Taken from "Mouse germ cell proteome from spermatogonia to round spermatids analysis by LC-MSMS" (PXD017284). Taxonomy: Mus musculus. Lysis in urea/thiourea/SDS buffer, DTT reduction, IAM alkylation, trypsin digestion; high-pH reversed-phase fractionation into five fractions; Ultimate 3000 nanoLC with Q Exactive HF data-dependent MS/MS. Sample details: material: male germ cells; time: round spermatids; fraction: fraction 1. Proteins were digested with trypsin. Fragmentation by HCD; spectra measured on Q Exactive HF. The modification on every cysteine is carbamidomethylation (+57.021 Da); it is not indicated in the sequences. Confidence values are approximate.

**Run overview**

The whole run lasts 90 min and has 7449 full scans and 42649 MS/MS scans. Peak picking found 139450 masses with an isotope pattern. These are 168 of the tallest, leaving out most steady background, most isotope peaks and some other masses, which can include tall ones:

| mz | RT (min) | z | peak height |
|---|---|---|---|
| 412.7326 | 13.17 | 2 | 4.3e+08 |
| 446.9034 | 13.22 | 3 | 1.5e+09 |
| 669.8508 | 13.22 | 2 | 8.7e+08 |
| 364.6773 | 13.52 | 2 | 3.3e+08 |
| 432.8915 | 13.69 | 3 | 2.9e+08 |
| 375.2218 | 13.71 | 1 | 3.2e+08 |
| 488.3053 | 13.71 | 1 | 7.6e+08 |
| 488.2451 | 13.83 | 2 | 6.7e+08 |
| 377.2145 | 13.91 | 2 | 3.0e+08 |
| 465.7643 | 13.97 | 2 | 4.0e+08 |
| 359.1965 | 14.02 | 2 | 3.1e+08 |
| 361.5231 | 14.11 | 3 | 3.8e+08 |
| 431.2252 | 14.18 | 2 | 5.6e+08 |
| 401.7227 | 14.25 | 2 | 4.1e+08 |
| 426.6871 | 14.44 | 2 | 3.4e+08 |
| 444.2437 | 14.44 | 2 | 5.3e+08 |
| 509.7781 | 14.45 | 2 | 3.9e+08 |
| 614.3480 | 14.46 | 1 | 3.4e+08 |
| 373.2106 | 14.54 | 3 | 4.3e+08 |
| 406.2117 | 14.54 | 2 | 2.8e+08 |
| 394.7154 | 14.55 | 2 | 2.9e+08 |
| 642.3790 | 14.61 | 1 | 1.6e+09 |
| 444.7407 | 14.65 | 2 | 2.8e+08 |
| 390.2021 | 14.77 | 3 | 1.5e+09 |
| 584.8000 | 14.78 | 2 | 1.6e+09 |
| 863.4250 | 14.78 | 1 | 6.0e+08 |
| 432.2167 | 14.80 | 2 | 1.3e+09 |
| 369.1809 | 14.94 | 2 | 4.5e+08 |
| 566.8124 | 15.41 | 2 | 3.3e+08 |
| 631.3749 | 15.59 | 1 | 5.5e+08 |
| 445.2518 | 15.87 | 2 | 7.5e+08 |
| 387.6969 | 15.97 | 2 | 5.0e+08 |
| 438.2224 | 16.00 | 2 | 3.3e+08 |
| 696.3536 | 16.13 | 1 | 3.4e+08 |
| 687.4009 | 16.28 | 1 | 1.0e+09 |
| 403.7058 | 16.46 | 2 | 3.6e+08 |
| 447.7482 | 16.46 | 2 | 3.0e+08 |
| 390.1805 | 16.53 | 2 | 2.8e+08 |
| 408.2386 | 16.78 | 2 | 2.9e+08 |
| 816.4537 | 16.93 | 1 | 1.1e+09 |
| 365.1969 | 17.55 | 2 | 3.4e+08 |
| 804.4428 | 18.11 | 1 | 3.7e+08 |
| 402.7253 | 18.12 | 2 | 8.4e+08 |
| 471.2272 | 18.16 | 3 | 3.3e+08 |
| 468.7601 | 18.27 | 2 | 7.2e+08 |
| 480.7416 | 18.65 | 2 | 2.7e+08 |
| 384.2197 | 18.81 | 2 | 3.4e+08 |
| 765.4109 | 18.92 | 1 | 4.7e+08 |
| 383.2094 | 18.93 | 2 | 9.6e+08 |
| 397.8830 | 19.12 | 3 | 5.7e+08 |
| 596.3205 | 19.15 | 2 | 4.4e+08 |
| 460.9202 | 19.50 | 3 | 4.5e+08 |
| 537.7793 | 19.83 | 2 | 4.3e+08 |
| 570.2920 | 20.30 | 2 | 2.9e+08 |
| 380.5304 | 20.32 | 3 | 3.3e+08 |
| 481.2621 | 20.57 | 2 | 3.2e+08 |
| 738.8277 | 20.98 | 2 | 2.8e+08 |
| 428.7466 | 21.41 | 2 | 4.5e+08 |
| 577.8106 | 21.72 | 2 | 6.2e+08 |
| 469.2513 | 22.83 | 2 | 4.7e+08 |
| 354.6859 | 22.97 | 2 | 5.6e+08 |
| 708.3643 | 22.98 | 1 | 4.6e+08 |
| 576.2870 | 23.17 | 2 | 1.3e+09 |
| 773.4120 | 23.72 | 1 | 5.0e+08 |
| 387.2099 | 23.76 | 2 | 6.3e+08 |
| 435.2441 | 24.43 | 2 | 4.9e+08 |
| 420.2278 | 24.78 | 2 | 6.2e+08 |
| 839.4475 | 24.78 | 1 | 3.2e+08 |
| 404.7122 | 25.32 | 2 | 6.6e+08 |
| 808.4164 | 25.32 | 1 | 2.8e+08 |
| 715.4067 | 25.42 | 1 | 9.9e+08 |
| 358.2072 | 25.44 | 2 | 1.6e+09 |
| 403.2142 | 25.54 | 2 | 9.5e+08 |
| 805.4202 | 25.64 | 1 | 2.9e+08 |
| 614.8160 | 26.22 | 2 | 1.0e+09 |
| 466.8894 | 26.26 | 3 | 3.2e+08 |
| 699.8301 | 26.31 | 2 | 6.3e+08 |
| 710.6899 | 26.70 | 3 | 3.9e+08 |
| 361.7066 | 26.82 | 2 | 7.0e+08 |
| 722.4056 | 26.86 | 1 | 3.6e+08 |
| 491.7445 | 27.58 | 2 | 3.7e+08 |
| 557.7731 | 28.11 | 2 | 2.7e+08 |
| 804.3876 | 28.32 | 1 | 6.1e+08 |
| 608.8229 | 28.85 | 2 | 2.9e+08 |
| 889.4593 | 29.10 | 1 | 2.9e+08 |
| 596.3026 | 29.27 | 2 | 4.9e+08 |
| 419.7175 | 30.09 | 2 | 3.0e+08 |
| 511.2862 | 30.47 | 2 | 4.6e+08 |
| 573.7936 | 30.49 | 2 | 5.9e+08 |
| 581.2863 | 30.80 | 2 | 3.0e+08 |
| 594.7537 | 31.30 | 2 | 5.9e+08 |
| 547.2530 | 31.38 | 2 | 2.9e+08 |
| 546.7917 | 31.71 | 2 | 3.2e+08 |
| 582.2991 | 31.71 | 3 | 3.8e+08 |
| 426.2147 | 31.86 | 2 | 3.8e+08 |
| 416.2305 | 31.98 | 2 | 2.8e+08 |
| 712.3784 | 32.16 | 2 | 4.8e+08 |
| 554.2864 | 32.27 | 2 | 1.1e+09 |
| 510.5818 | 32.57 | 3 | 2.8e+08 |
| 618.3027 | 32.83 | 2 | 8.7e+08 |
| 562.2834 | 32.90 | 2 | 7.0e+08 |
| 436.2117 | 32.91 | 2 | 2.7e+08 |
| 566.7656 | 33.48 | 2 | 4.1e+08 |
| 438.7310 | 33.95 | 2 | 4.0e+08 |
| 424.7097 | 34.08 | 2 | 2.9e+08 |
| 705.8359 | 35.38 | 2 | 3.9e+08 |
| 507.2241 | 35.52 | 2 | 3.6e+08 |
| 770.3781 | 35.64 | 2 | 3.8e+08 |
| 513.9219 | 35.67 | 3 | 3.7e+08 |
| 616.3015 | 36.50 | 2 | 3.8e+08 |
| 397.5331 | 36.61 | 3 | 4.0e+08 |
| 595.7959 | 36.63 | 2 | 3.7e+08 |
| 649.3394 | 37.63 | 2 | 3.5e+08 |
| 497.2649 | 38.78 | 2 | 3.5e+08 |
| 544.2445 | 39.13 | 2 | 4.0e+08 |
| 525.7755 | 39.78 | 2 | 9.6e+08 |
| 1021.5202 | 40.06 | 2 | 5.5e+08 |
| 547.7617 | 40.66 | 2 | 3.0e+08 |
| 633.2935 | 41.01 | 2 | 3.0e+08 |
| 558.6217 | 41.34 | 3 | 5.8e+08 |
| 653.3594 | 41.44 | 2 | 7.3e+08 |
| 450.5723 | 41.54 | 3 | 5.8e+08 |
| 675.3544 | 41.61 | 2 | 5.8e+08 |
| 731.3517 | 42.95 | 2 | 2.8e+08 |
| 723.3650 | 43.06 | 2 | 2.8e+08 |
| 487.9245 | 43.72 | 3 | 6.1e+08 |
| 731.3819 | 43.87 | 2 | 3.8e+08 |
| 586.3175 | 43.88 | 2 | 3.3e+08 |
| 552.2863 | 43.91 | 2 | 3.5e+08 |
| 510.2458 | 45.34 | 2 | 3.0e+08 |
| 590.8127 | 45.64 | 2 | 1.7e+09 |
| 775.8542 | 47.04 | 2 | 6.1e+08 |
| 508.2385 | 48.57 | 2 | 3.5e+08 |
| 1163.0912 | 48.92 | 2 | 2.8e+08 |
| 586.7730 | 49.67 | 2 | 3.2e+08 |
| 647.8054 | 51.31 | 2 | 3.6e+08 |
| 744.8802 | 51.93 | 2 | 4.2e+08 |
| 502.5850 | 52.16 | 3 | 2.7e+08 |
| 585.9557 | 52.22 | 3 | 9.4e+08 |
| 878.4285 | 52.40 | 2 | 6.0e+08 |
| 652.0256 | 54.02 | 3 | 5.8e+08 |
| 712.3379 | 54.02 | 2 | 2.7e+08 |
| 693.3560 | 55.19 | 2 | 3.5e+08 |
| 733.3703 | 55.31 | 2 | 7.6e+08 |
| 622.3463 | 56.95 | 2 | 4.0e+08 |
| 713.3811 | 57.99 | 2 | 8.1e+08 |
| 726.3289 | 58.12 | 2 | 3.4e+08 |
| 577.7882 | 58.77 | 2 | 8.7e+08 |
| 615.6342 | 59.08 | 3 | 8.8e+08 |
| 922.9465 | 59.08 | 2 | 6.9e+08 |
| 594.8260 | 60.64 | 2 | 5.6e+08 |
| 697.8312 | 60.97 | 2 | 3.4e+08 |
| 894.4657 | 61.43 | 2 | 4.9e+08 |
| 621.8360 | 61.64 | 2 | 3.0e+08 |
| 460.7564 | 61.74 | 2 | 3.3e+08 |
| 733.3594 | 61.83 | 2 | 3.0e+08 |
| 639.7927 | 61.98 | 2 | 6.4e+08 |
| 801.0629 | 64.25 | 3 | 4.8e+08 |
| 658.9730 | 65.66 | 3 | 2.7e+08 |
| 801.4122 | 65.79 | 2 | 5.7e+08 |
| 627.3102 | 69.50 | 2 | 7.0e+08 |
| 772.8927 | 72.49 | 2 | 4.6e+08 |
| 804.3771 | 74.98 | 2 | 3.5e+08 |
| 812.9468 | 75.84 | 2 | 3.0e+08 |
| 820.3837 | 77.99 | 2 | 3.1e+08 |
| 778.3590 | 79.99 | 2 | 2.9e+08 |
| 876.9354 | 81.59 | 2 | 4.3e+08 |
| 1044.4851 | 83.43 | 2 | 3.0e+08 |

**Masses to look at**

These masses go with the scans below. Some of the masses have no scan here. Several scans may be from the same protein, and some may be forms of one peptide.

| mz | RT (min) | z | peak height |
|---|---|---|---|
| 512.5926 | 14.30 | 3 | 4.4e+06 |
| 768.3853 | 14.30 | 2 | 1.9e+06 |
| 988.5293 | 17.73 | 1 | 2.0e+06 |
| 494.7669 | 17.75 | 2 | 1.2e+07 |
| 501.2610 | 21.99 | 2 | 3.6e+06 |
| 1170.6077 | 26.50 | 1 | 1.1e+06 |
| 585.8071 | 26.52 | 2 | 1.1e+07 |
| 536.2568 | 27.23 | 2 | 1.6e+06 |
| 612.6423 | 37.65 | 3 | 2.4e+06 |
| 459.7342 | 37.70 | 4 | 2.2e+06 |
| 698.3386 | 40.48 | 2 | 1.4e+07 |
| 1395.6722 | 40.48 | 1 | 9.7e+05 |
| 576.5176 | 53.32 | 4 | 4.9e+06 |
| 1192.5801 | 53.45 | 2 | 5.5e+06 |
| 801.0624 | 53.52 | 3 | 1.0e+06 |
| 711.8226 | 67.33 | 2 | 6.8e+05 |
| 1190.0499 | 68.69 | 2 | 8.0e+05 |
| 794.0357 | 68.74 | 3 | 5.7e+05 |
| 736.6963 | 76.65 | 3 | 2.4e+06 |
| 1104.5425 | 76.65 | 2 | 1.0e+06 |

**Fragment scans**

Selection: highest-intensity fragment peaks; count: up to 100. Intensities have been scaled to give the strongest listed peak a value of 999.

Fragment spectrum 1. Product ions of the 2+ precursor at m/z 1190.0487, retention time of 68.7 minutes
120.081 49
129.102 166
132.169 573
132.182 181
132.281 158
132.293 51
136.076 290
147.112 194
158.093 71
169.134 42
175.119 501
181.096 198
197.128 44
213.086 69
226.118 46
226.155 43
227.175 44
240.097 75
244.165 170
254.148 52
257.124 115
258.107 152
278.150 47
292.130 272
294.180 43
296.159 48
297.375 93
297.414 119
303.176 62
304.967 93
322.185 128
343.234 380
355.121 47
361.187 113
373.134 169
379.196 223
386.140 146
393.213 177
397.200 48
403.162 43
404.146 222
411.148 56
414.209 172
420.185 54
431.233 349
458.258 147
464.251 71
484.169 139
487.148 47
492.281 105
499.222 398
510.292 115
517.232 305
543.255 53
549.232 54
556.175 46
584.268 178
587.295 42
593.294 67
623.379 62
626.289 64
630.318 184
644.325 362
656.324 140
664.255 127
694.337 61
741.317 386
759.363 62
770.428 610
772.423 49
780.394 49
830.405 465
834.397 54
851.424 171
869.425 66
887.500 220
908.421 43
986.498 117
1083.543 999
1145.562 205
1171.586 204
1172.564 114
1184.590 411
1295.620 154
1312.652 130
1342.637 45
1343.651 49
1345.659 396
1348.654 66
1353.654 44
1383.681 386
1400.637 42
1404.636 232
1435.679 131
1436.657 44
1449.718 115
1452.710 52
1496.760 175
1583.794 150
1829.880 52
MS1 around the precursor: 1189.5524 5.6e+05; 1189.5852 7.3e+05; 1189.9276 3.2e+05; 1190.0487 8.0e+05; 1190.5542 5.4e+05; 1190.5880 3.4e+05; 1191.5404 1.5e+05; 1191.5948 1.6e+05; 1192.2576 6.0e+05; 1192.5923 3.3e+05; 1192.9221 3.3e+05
Call: YQQEDMSLAQTPGVWGEDPVK selected as M+1 - 0.98
Fragment annotation: y1 147.112, y3 343.234, y4 458.258, y5 587.295, y6 644.325, y7 830.405, y9 986.498, y10 1083.543, y11 1184.590, y12 1312.652, y13 1383.681, y14 1496.760, y15 1583.794, y17 1829.880, b2 292.130, b3 420.185, b4 549.232, b5 664.255, y1-18 129.102, y12-17 1295.620, b3-17 403.162, internal-PGV 254.148, internal-QED-18 355.121, internal-QED 373.134, internal-PGVWGE 626.289, immonium Y 136.076

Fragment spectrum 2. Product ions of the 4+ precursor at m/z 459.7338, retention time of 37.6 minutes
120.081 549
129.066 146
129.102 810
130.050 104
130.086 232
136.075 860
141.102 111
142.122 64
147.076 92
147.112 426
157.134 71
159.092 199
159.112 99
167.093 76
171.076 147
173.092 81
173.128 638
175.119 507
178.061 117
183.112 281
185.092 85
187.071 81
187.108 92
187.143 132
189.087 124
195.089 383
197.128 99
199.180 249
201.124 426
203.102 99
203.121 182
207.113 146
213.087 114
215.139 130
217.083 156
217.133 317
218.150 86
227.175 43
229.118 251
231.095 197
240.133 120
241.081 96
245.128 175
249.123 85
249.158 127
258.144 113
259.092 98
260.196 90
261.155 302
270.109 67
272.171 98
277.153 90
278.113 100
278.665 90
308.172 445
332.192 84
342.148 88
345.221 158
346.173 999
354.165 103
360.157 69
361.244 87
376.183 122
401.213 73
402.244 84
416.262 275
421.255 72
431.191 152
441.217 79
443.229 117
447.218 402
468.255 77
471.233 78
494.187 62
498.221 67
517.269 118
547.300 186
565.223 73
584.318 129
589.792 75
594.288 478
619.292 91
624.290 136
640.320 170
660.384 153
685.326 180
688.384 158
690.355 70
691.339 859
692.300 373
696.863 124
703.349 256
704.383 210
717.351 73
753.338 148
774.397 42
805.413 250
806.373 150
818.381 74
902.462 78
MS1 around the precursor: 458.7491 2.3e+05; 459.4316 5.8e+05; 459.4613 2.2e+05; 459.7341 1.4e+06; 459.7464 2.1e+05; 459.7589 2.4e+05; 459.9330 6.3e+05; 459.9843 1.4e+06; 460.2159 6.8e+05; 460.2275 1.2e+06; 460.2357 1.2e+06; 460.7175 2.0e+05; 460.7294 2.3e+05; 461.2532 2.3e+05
Call: LGHIYLEEKEYENAK - 0.99
Fragment annotation: y1 147.112, y2 218.150, y3 332.192, y5 624.290, y6 753.338, y7^2 441.217, b3 308.172, b4 421.255, b5 584.318, y1-18 129.102, y1-17 130.086, y2-17 201.124, y4-18 443.229, immonium Y 136.075

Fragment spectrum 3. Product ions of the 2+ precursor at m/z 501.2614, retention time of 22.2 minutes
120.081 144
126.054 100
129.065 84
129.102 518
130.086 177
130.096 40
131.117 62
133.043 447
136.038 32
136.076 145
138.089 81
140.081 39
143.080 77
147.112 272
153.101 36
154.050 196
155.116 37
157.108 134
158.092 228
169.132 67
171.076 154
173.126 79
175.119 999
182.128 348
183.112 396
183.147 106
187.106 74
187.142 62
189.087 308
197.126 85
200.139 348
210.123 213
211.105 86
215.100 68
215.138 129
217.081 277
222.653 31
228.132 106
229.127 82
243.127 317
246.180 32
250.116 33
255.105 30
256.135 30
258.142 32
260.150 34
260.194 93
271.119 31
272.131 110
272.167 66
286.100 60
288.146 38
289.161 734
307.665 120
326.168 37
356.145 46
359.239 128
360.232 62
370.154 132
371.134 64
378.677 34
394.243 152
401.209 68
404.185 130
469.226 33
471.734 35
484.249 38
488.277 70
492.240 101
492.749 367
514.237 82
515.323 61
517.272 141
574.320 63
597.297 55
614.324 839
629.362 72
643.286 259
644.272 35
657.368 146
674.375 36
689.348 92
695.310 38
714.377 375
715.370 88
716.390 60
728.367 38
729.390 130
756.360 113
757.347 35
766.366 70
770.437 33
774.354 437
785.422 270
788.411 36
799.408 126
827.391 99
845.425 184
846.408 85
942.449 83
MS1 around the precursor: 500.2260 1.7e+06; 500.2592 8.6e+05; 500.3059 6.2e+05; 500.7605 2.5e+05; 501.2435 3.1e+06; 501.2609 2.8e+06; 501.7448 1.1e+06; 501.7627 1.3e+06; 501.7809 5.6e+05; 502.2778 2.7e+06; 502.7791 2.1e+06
Call: RMPEELAR - 0.99
Fragment annotation: y1 175.119, y3 359.239, y4 488.277, y6 714.377, y7 845.425, b2 288.146, b4 514.237, b5 643.286, b6 756.360, y1-18 157.108, y1-17 158.092, y2-17 229.127, b2-17 271.119, a2 260.150, prec-17^2 492.749, internal-PEE 356.145, internal-PEEL 469.226
Probably co-isolated: QVCPLDNR (2+), giving b2 228.132, y2 289.161, y3 404.185, y4 517.272, y5 614.324, y6 774.354

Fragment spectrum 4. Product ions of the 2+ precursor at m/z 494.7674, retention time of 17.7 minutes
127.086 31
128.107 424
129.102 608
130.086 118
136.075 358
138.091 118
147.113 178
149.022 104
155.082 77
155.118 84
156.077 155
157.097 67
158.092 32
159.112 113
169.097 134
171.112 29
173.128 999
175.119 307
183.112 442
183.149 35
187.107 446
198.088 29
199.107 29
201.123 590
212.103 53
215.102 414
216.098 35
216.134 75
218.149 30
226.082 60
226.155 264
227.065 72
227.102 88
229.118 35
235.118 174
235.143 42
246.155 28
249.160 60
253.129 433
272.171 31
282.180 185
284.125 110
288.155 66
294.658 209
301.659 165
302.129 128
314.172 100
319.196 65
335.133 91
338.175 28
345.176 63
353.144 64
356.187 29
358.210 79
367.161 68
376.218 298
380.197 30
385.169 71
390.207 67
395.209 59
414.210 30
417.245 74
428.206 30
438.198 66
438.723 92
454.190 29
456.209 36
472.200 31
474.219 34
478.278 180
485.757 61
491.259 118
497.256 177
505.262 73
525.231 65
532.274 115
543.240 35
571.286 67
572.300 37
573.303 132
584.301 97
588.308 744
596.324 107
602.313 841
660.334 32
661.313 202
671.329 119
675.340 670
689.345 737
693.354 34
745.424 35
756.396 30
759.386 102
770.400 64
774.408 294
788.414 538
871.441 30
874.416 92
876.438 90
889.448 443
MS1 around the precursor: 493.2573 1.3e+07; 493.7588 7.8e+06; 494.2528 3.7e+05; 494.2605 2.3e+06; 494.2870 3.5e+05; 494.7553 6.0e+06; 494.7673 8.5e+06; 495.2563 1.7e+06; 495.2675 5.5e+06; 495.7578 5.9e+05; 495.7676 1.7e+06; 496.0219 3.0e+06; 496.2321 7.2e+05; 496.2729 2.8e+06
Call: VTVSPEGTAK - 0.99
Fragment annotation: y1 147.113, y2 218.149, y3 319.196, y4 376.218, y5 505.262, y6 602.313, y6^2 301.659, y7 689.345, y7^2 345.176, y8 788.414, b2 201.123, y1-18 129.102, y1-17 130.086, y4-18 358.210, y6-18 584.301, y7-18 671.329, y8-18 770.400, b2-18 183.112, b3-18 282.180, a2 173.128, internal-PEG 284.125, internal-TVS 288.155, internal-PEGT 385.169, internal-PEGTA 456.209
Probably co-isolated: VDVSPTSQR (2+), giving y1 175.119, b2 215.102, b3 314.172, y3 390.207, y4 491.259, y5 588.308, y6 675.340, y7 774.408

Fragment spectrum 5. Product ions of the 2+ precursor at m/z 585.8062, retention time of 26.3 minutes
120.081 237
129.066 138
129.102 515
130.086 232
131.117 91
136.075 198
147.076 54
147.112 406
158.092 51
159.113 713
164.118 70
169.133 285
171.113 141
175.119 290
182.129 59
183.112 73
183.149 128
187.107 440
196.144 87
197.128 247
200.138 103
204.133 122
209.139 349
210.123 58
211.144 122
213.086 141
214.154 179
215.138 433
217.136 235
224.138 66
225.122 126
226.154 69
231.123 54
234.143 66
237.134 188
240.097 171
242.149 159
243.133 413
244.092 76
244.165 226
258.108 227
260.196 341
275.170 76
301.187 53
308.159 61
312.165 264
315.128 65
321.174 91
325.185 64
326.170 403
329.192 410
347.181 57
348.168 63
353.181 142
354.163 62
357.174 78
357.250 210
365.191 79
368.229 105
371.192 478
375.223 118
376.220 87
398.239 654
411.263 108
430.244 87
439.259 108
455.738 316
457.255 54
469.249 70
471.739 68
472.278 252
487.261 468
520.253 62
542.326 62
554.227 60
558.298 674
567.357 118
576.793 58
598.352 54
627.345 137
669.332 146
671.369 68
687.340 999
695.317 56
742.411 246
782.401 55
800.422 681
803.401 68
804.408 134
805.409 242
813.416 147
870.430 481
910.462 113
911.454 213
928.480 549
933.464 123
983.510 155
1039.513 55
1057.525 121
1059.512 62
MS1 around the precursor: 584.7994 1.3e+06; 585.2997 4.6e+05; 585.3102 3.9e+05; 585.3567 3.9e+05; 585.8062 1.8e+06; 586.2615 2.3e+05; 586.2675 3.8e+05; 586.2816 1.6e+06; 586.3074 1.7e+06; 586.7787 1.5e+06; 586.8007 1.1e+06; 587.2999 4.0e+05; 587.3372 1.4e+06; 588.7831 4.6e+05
Call: IEQIEAGTPGR - 0.99
Fragment annotation: y1 175.119, y3 329.192, y4 430.244, y5 487.261, y6 558.298, y7 687.340, y8 800.422, y9 928.480, y10 1057.525, b2 243.133, b3 371.192, y1-17 158.092, y3-17 312.165, y5-18 469.249, y7-18 669.332, y9-17 911.454, y9-18^2 455.738, y10-18 1039.513, b2-18 225.122, b3-18 353.181, b3-17 354.163, a2 215.138, internal-EAG-18 240.097, internal-EAG 258.108

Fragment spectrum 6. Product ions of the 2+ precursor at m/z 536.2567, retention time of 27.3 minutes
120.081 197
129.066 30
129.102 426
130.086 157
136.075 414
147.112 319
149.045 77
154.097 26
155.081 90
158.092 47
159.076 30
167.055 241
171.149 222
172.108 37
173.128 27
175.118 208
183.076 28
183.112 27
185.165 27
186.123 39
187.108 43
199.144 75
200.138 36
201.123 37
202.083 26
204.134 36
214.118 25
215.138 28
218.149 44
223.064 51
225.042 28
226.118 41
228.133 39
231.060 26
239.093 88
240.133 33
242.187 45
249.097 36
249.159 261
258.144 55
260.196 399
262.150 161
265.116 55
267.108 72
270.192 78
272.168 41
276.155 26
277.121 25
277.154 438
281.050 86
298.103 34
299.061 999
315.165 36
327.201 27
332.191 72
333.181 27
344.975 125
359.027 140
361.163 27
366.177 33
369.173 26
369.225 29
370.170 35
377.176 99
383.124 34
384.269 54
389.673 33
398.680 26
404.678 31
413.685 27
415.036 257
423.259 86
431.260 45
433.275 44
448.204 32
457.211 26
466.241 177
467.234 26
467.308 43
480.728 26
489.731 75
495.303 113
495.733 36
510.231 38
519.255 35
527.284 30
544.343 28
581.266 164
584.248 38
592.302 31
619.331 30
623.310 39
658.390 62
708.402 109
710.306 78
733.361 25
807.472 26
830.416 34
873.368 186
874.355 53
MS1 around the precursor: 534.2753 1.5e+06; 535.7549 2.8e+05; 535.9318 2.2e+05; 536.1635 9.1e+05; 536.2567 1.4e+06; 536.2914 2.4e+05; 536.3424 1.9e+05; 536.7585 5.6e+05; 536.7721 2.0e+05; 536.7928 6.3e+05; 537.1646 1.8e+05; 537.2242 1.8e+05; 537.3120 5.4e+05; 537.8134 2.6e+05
Call: VVYEN[Deamidated]AYGR - 0.70 or none of these - 0.30
Fragment annotation: y1 175.118, y4 466.241, y5 581.266, y6 710.306, y7 873.368, b2 199.144, y1-17 158.092, a2 171.149, immonium Y 136.075

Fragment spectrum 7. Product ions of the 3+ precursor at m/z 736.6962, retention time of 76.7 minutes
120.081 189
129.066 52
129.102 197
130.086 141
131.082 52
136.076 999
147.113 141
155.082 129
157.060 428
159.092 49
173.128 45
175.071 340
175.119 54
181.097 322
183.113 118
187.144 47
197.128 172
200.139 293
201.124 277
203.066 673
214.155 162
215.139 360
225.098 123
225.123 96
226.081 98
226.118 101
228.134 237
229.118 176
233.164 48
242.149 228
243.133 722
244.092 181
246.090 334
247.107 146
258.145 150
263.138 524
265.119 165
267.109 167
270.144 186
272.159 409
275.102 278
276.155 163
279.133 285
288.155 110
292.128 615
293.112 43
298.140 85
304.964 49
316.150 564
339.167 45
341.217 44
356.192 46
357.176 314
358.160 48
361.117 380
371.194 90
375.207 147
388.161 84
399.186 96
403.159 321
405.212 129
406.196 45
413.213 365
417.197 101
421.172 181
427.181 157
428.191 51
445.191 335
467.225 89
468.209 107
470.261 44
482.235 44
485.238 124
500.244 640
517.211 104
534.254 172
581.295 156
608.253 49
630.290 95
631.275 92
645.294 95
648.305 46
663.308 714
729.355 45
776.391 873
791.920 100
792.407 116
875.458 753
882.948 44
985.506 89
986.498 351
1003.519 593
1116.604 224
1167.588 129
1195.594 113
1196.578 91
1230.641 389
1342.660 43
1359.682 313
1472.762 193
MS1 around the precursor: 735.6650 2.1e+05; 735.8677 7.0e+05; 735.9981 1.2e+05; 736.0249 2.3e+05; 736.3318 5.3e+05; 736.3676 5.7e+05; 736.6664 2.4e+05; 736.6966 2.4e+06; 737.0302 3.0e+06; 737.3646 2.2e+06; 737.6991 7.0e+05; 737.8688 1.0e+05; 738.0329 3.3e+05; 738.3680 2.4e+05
Call: SDLEYQLENIQVLYSHEK - 0.99
Fragment annotation: y1 147.113, y2 276.155, y3 413.213, y4 500.244, y5 663.308, y6 776.391, y7 875.458, y8 1003.519, y9 1116.604, y10 1230.641, y11 1359.682, y12 1472.762, b2 203.066, b3 316.150, b4 445.191, b5 608.253, y1-18 129.102, y1-17 130.086, y2-18 258.145, y4-18 482.235, y5-18 645.294, y8-18 985.506, y8-17 986.498, y11-17 1342.660, y13-18^2 791.920, y13-17^2 792.407, b3-18 298.140, b4-18 427.181, a2 175.071, a3 288.155, a4 417.197, internal-NI-28 200.139, internal-DL-28 201.124, internal-QL-28 214.155, internal-LE-28 215.139, internal-SH 225.098, internal-LE-18 225.123, internal-EN-18 226.081, internal-NI 228.134, internal-DL 229.118, internal-QL 242.149, internal-LE 243.133, internal-EN 244.092, internal-EY-28 265.119, internal-HE 267.109, internal-EY-18 275.102, internal-YQ 292.128, internal-EY 293.112, internal-LEN-18 339.167, internal-IQV 341.217, internal-NIQ 356.192, internal-LEN 357.176, internal-DLE 358.160, internal-QLE 371.194, internal-YSH 388.161, internal-EYQ-18 403.159, internal-YQL 405.212, internal-LEY 406.196, internal-EYQ 421.172, internal-LENI 470.261, internal-LEYQ 534.254, immonium Y 136.076

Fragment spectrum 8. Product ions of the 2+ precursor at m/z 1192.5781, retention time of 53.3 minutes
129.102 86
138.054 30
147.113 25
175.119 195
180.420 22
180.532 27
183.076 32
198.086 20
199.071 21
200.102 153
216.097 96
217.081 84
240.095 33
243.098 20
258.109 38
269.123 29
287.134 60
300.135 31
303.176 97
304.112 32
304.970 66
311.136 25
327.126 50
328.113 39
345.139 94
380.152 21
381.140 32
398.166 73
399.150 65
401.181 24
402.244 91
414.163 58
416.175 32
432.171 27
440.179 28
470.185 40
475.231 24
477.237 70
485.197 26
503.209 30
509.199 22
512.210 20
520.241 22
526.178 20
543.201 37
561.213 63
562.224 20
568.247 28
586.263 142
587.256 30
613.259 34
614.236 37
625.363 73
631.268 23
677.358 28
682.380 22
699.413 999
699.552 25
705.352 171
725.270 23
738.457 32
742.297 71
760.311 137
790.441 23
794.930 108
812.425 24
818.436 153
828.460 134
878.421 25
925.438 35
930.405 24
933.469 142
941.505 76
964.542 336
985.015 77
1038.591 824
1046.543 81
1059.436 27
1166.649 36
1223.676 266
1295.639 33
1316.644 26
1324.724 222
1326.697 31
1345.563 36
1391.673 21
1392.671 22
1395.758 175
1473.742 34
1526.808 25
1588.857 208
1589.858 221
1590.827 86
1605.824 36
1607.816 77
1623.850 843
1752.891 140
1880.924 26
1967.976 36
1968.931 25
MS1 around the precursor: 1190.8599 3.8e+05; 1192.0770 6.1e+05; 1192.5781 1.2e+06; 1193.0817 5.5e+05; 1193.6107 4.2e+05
Call: AQSESQEPMATGQPLEPSLVQR selected as M+1 - 0.99
Fragment annotation: y1 175.119, y2 303.176, y3 402.244, y6 699.413, y7 828.460, y9 1038.591, y10 1166.649, y11 1223.676, y12 1324.724, y13 1395.758, y14 1526.808, y15 1623.850, y15^2 812.425, y16 1752.891, y17 1880.924, y18 1967.976, b2 200.102, b3 287.134, b4 416.175, b5 503.209, b6 631.268, b7 760.311, b10 1059.436, b13 1345.563, y6-17 682.380, y15-18 1605.824, b2-17 183.076, b3-18 269.123, b4-18 398.166, b4-17 399.150, b5-18 485.197, b6-18 613.259, b6-17 614.236, b7-18 742.297, internal-QS-18 198.086, internal-SE-18 199.071, internal-QS 216.097, internal-SE 217.081, internal-QE-18 240.095, internal-QE 258.109, internal-PMA 300.135, internal-SES 304.112, internal-QSE 345.139, internal-PMAT 401.181, internal-QSES 432.171, internal-PMATGQ 586.263

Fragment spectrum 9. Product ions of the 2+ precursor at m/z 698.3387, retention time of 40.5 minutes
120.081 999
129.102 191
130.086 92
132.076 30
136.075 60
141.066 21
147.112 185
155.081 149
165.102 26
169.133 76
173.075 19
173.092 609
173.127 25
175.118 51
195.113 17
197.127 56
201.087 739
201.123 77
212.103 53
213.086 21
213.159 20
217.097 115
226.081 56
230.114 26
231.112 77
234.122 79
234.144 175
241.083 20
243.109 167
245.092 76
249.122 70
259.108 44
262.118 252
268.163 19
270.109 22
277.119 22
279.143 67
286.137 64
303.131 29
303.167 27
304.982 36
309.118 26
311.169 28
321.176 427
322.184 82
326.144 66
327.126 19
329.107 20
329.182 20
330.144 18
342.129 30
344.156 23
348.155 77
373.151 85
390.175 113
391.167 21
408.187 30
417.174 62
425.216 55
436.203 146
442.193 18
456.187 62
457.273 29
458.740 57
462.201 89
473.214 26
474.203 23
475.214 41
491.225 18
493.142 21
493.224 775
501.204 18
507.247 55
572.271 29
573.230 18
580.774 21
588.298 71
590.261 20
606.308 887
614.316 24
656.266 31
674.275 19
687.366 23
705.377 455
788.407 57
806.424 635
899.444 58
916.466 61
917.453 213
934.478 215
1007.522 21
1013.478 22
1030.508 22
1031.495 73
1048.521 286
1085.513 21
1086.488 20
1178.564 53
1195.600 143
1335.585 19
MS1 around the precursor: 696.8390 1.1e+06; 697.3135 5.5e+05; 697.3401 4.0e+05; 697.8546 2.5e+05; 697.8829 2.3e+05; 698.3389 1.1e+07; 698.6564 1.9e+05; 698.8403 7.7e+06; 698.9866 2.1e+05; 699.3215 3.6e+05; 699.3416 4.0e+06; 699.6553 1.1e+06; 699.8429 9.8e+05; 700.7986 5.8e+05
Call: AEFNQTVLGDSSK - 0.99
Fragment annotation: y1 147.112, y2 234.144, y3 321.176, y4 436.203, y5 493.224, y6 606.308, y7 705.377, y8 806.424, y9 934.478, y10 1048.521, y11 1195.600, b2 201.087, b3 348.155, b4 462.201, b5 590.261, y1-18 129.102, y1-17 130.086, y3-18 303.167, y5-18 475.214, y6-18 588.298, y7-18 687.366, y8-18 788.407, y9-18 916.466, y9-17 917.453, y9-18^2 458.740, y10-18 1030.508, y10-17 1031.495, y11-17 1178.564, b3-18 330.144, b5-17 573.230, b6-17 674.275, a2 173.092, internal-TV-28 173.127, internal-TV 201.123, internal-QT-18 212.103, internal-VL 213.159, internal-QT 230.114, internal-FN-28 234.122, internal-NQ 243.109, internal-EF-28 249.122, internal-EF-18 259.108, internal-FN 262.118, internal-EF 277.119, internal-LGD 286.137, internal-QTV-18 311.169, internal-NQT-18 326.144, internal-QTV 329.182, internal-NQT 344.156, internal-FNQ 390.175, internal-FNQT 491.225, immonium F 120.081

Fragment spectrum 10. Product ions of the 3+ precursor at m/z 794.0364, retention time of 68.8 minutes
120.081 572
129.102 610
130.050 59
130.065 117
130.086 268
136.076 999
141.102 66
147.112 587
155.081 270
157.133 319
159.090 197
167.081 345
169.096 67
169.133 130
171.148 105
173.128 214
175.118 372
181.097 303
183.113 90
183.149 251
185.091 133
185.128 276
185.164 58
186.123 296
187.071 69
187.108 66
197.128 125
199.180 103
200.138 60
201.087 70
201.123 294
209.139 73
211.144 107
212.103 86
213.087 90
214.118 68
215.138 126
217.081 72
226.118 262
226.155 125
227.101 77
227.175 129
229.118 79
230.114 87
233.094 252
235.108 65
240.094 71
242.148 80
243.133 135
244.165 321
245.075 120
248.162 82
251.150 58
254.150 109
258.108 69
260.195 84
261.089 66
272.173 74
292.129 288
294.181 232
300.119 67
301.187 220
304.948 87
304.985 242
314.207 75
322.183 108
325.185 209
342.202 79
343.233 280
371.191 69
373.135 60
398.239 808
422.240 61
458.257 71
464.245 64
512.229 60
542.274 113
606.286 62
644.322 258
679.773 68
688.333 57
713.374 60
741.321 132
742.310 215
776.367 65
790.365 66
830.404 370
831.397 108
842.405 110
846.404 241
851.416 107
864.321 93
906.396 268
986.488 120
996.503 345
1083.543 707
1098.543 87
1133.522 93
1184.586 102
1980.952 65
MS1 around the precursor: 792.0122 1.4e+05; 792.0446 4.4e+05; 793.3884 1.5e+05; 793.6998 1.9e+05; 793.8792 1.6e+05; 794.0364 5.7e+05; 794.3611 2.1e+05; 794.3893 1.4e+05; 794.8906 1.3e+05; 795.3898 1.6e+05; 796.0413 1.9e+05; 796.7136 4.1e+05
Call: YQQEDMSLAQTPGVWGEDPVK selected as M+2 - 0.90
Fragment annotation: y1 147.112, y3 343.233, y4 458.257, y6 644.322, y7 830.404, y9 986.488, y10 1083.543, y10^2 542.274, y11 1184.586, b2 292.129, y1-18 129.102, y1-17 130.086, b7-18 864.321, internal-PGV 254.150, internal-QED 373.135, immonium Y 136.076, immonium W 159.090

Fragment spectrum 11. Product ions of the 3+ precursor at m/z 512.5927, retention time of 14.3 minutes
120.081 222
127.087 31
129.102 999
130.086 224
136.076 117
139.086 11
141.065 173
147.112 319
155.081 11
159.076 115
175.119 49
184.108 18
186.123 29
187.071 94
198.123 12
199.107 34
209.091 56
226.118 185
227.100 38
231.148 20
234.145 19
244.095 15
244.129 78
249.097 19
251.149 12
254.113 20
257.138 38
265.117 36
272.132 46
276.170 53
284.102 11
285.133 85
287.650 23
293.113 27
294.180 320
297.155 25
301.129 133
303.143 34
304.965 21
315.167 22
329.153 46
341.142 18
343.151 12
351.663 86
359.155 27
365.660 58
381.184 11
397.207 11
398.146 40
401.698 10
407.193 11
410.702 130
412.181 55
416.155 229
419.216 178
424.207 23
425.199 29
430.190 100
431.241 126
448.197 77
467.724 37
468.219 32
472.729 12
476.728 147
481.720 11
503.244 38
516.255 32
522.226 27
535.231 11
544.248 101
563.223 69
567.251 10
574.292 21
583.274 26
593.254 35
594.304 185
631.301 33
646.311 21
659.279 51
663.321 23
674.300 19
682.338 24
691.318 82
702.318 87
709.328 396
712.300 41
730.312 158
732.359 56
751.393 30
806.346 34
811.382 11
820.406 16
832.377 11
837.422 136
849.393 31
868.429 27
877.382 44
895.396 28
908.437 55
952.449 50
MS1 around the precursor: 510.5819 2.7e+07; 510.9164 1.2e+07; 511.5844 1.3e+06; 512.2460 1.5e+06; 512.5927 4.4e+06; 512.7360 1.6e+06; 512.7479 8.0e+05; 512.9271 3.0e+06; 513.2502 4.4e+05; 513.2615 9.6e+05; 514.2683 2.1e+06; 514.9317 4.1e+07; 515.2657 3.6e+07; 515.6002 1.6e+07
Call: AKDQGKPEVGEYSK - 0.99
Fragment annotation: y1 147.112, y2 234.145, y3 397.207, y3^2 199.107, y5 583.274, y6 682.338, y7 811.382, y8 908.437, b3 315.167, y1-18 129.102, y1-17 130.086, b3-18 297.155, b8-17 837.422, b8-17^2 419.216, immonium Y 136.076

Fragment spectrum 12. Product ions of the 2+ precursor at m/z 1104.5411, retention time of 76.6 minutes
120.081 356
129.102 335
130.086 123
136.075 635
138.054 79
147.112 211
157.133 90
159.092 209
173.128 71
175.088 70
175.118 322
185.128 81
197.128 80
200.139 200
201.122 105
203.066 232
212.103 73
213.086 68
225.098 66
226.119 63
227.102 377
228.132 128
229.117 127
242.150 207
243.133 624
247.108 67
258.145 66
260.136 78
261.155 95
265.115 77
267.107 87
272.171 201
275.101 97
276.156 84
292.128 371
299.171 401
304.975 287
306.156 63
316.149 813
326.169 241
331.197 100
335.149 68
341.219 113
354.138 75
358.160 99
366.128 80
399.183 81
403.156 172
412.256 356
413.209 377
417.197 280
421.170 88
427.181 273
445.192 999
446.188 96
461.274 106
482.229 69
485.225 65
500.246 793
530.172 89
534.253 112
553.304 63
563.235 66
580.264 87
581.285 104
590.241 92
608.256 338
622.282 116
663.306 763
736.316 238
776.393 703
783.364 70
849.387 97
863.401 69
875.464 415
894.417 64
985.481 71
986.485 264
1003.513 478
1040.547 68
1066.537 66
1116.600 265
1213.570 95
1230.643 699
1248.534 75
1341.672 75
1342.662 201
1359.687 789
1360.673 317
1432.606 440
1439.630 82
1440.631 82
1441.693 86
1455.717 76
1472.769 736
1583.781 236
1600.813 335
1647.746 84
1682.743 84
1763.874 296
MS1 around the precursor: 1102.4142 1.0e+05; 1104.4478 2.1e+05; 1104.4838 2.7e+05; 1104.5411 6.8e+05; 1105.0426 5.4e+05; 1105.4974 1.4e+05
Same neutral mass as scan 7, at another charge and at about the same time. The peaks in common include scan 7's y5, y6, y7, y8, y9, y10, y11 and y12.
Call: SDLEYQLENIQVLYSHEK - 0.99
Fragment annotation: y1 147.112, y2 276.156, y3 413.209, y4 500.246, y5 663.306, y6 776.393, y7 875.464, y8 1003.513, y9 1116.600, y10 1230.643, y11 1359.687, y12 1472.769, y13 1600.813, y14 1763.874, b2 203.066, b3 316.149, b4 445.192, b5 608.256, b6 736.316, b7 849.387, y1-18 129.102, y1-17 130.086, y2-18 258.145, y4-18 482.229, y8-17 986.485, y11-18 1341.672, y11-17 1342.662, y13-17 1583.781, b4-18 427.181, b5-18 590.241, a4 417.197, internal-NI-28 200.139, internal-DL-28 201.122, internal-SH 225.098, internal-NI 228.132, internal-DL 229.117, internal-QL 242.150, internal-LE 243.133, internal-HE 267.107, internal-YQ 292.128, internal-IQV 341.219, internal-SHE 354.138, internal-DLE 358.160, internal-EYQ 421.170, internal-LEYQ 534.253, immonium Y 136.075

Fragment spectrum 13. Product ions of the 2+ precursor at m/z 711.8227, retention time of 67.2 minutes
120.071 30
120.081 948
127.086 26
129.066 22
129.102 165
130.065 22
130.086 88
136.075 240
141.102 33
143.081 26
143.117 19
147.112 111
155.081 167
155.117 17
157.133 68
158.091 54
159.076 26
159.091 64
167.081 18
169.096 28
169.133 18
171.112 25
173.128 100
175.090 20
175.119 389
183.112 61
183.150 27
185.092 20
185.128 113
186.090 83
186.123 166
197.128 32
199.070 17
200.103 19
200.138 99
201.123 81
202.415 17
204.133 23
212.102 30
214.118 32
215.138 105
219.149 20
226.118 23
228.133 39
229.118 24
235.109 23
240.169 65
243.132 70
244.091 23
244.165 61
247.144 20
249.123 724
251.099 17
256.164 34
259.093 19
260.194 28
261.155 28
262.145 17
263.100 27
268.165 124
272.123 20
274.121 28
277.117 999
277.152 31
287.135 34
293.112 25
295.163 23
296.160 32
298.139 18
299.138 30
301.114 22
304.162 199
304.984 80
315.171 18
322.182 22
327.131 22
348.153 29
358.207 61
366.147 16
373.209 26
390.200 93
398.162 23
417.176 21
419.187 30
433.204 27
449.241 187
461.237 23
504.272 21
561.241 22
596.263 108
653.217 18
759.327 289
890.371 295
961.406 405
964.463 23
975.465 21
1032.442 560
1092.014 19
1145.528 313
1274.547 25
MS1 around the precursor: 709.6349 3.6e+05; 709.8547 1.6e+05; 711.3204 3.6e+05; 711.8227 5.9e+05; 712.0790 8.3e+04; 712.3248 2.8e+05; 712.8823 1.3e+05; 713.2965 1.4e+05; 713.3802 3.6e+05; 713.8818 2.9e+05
Call: FEIAAMYYEER selected as M+1 - 0.99
Fragment annotation: y1 175.119, y2 304.162, y3 433.204, y4 596.263, y5 759.327, y6 890.371, y7 961.406, y8 1032.442, y9 1145.528, b2 277.117, b3 390.200, b4 461.237, y1-17 158.091, y2-17 287.135, a2 249.123, internal-AA 143.081, internal-IA-28 157.133, internal-IA 185.128, internal-EI-28 215.138, internal-EI 243.132, internal-IAA 256.164, internal-EE 259.093, internal-AAM 274.121, internal-YE 293.112, internal-YY-28 299.138, internal-YY 327.131, internal-AMY 366.147, immonium F 120.081, immonium Y 136.075

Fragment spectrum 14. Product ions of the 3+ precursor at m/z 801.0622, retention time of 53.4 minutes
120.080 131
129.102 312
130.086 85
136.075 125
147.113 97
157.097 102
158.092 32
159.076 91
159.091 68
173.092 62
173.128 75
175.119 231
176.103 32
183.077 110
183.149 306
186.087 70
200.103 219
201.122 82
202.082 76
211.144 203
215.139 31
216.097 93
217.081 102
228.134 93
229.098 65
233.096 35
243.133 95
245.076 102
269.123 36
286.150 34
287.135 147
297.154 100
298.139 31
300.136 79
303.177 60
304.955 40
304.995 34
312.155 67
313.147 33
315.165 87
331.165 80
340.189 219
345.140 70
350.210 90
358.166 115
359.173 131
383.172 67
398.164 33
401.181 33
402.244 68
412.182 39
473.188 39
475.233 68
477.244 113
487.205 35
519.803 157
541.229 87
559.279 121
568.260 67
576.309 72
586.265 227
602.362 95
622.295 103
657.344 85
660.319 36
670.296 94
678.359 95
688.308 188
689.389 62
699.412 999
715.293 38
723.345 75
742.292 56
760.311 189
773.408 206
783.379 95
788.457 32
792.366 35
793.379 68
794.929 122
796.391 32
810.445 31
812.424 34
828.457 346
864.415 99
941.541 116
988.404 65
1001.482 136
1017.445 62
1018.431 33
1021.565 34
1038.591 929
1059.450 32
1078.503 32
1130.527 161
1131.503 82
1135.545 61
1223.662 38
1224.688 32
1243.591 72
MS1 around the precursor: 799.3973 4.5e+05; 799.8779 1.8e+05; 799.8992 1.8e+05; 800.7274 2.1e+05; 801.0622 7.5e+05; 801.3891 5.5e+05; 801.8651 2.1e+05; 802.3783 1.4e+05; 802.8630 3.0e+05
Call: AQSESQEPM[Oxidation]ATGQPLEPSLVQR selected as M+2 - 0.90
Fragment annotation: y1 175.119, y2 303.177, y3 402.244, y5 602.362, y6 699.412, y6^2 350.210, y7 828.457, y8 941.541, y9 1038.591, y9^2 519.803, y11 1223.662, b2 200.103, b3 287.135, b7 760.311, y1-17 158.092, y2-17 286.150, y7-18 810.445, y9-17 1021.565, b2-17 183.077, b3-18 269.123, b4-18 398.164, b7-18 742.292, internal-PLE 340.189, internal-QSE 345.140

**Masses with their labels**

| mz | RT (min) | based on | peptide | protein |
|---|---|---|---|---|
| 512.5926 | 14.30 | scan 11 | AKDQGKPEVGEYSK | Cit |
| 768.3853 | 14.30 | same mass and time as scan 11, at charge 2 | AKDQGKPEVGEYSK | Cit |
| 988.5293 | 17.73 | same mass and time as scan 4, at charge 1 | VTVSPEGTAK | Cfap70 |
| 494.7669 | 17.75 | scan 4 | VTVSPEGTAK | Cfap70 |
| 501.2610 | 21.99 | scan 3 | RMPEELAR | Cfap70 |
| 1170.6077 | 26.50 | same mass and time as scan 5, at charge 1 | IEQIEAGTPGR | Txnrd1 |
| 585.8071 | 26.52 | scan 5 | IEQIEAGTPGR | Txnrd1 |
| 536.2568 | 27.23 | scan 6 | VVYEN[Deamidated]AYGR (uncertain) | Txnrd1, if the peptide is right |
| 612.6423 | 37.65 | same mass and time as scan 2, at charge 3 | LGHIYLEEKEYENAK | Cfap70 |
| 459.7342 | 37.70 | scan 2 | LGHIYLEEKEYENAK | Cfap70 |
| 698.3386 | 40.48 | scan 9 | AEFNQTVLGDSSK | Cfap70 |
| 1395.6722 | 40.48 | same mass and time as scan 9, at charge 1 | AEFNQTVLGDSSK | Cfap70 |
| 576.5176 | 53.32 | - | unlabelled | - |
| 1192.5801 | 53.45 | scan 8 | AQSESQEPMATGQPLEPSLVQR selected as M+1 | Cfap70 |
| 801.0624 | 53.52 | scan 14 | AQSESQEPM[Oxidation]ATGQPLEPSLVQR selected as M+2 | Cfap70 |
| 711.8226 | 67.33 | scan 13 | FEIAAMYYEER selected as M+1 | Cfap70 |
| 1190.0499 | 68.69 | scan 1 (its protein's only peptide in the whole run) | YQQEDMSLAQTPGVWGEDPVK selected as M+1 | Tsnaxip1 (rests on one peptide) |
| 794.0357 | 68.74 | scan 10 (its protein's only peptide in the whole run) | YQQEDMSLAQTPGVWGEDPVK selected as M+2 | Tsnaxip1 (rests on one peptide) |
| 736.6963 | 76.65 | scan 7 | SDLEYQLENIQVLYSHEK | Cit |
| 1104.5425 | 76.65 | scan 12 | SDLEYQLENIQVLYSHEK | Cit |

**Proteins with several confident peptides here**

- Scans 2, 3, 4, 8, 9, 13 and 14: 6 peptides of Cilia- and flagella-associated protein 70 (Cfap70, D3YVL2). These scans cover residues 35-57, 480-487, 650-660, 855-876 and 1026-1040 of its 1141 residues.
- Scans 7, 11 and 12: 2 peptides of Citron Rho-interacting kinase (Cit, P49025). These scans cover residues 612-625 and 1233-1250 of its 2055 residues.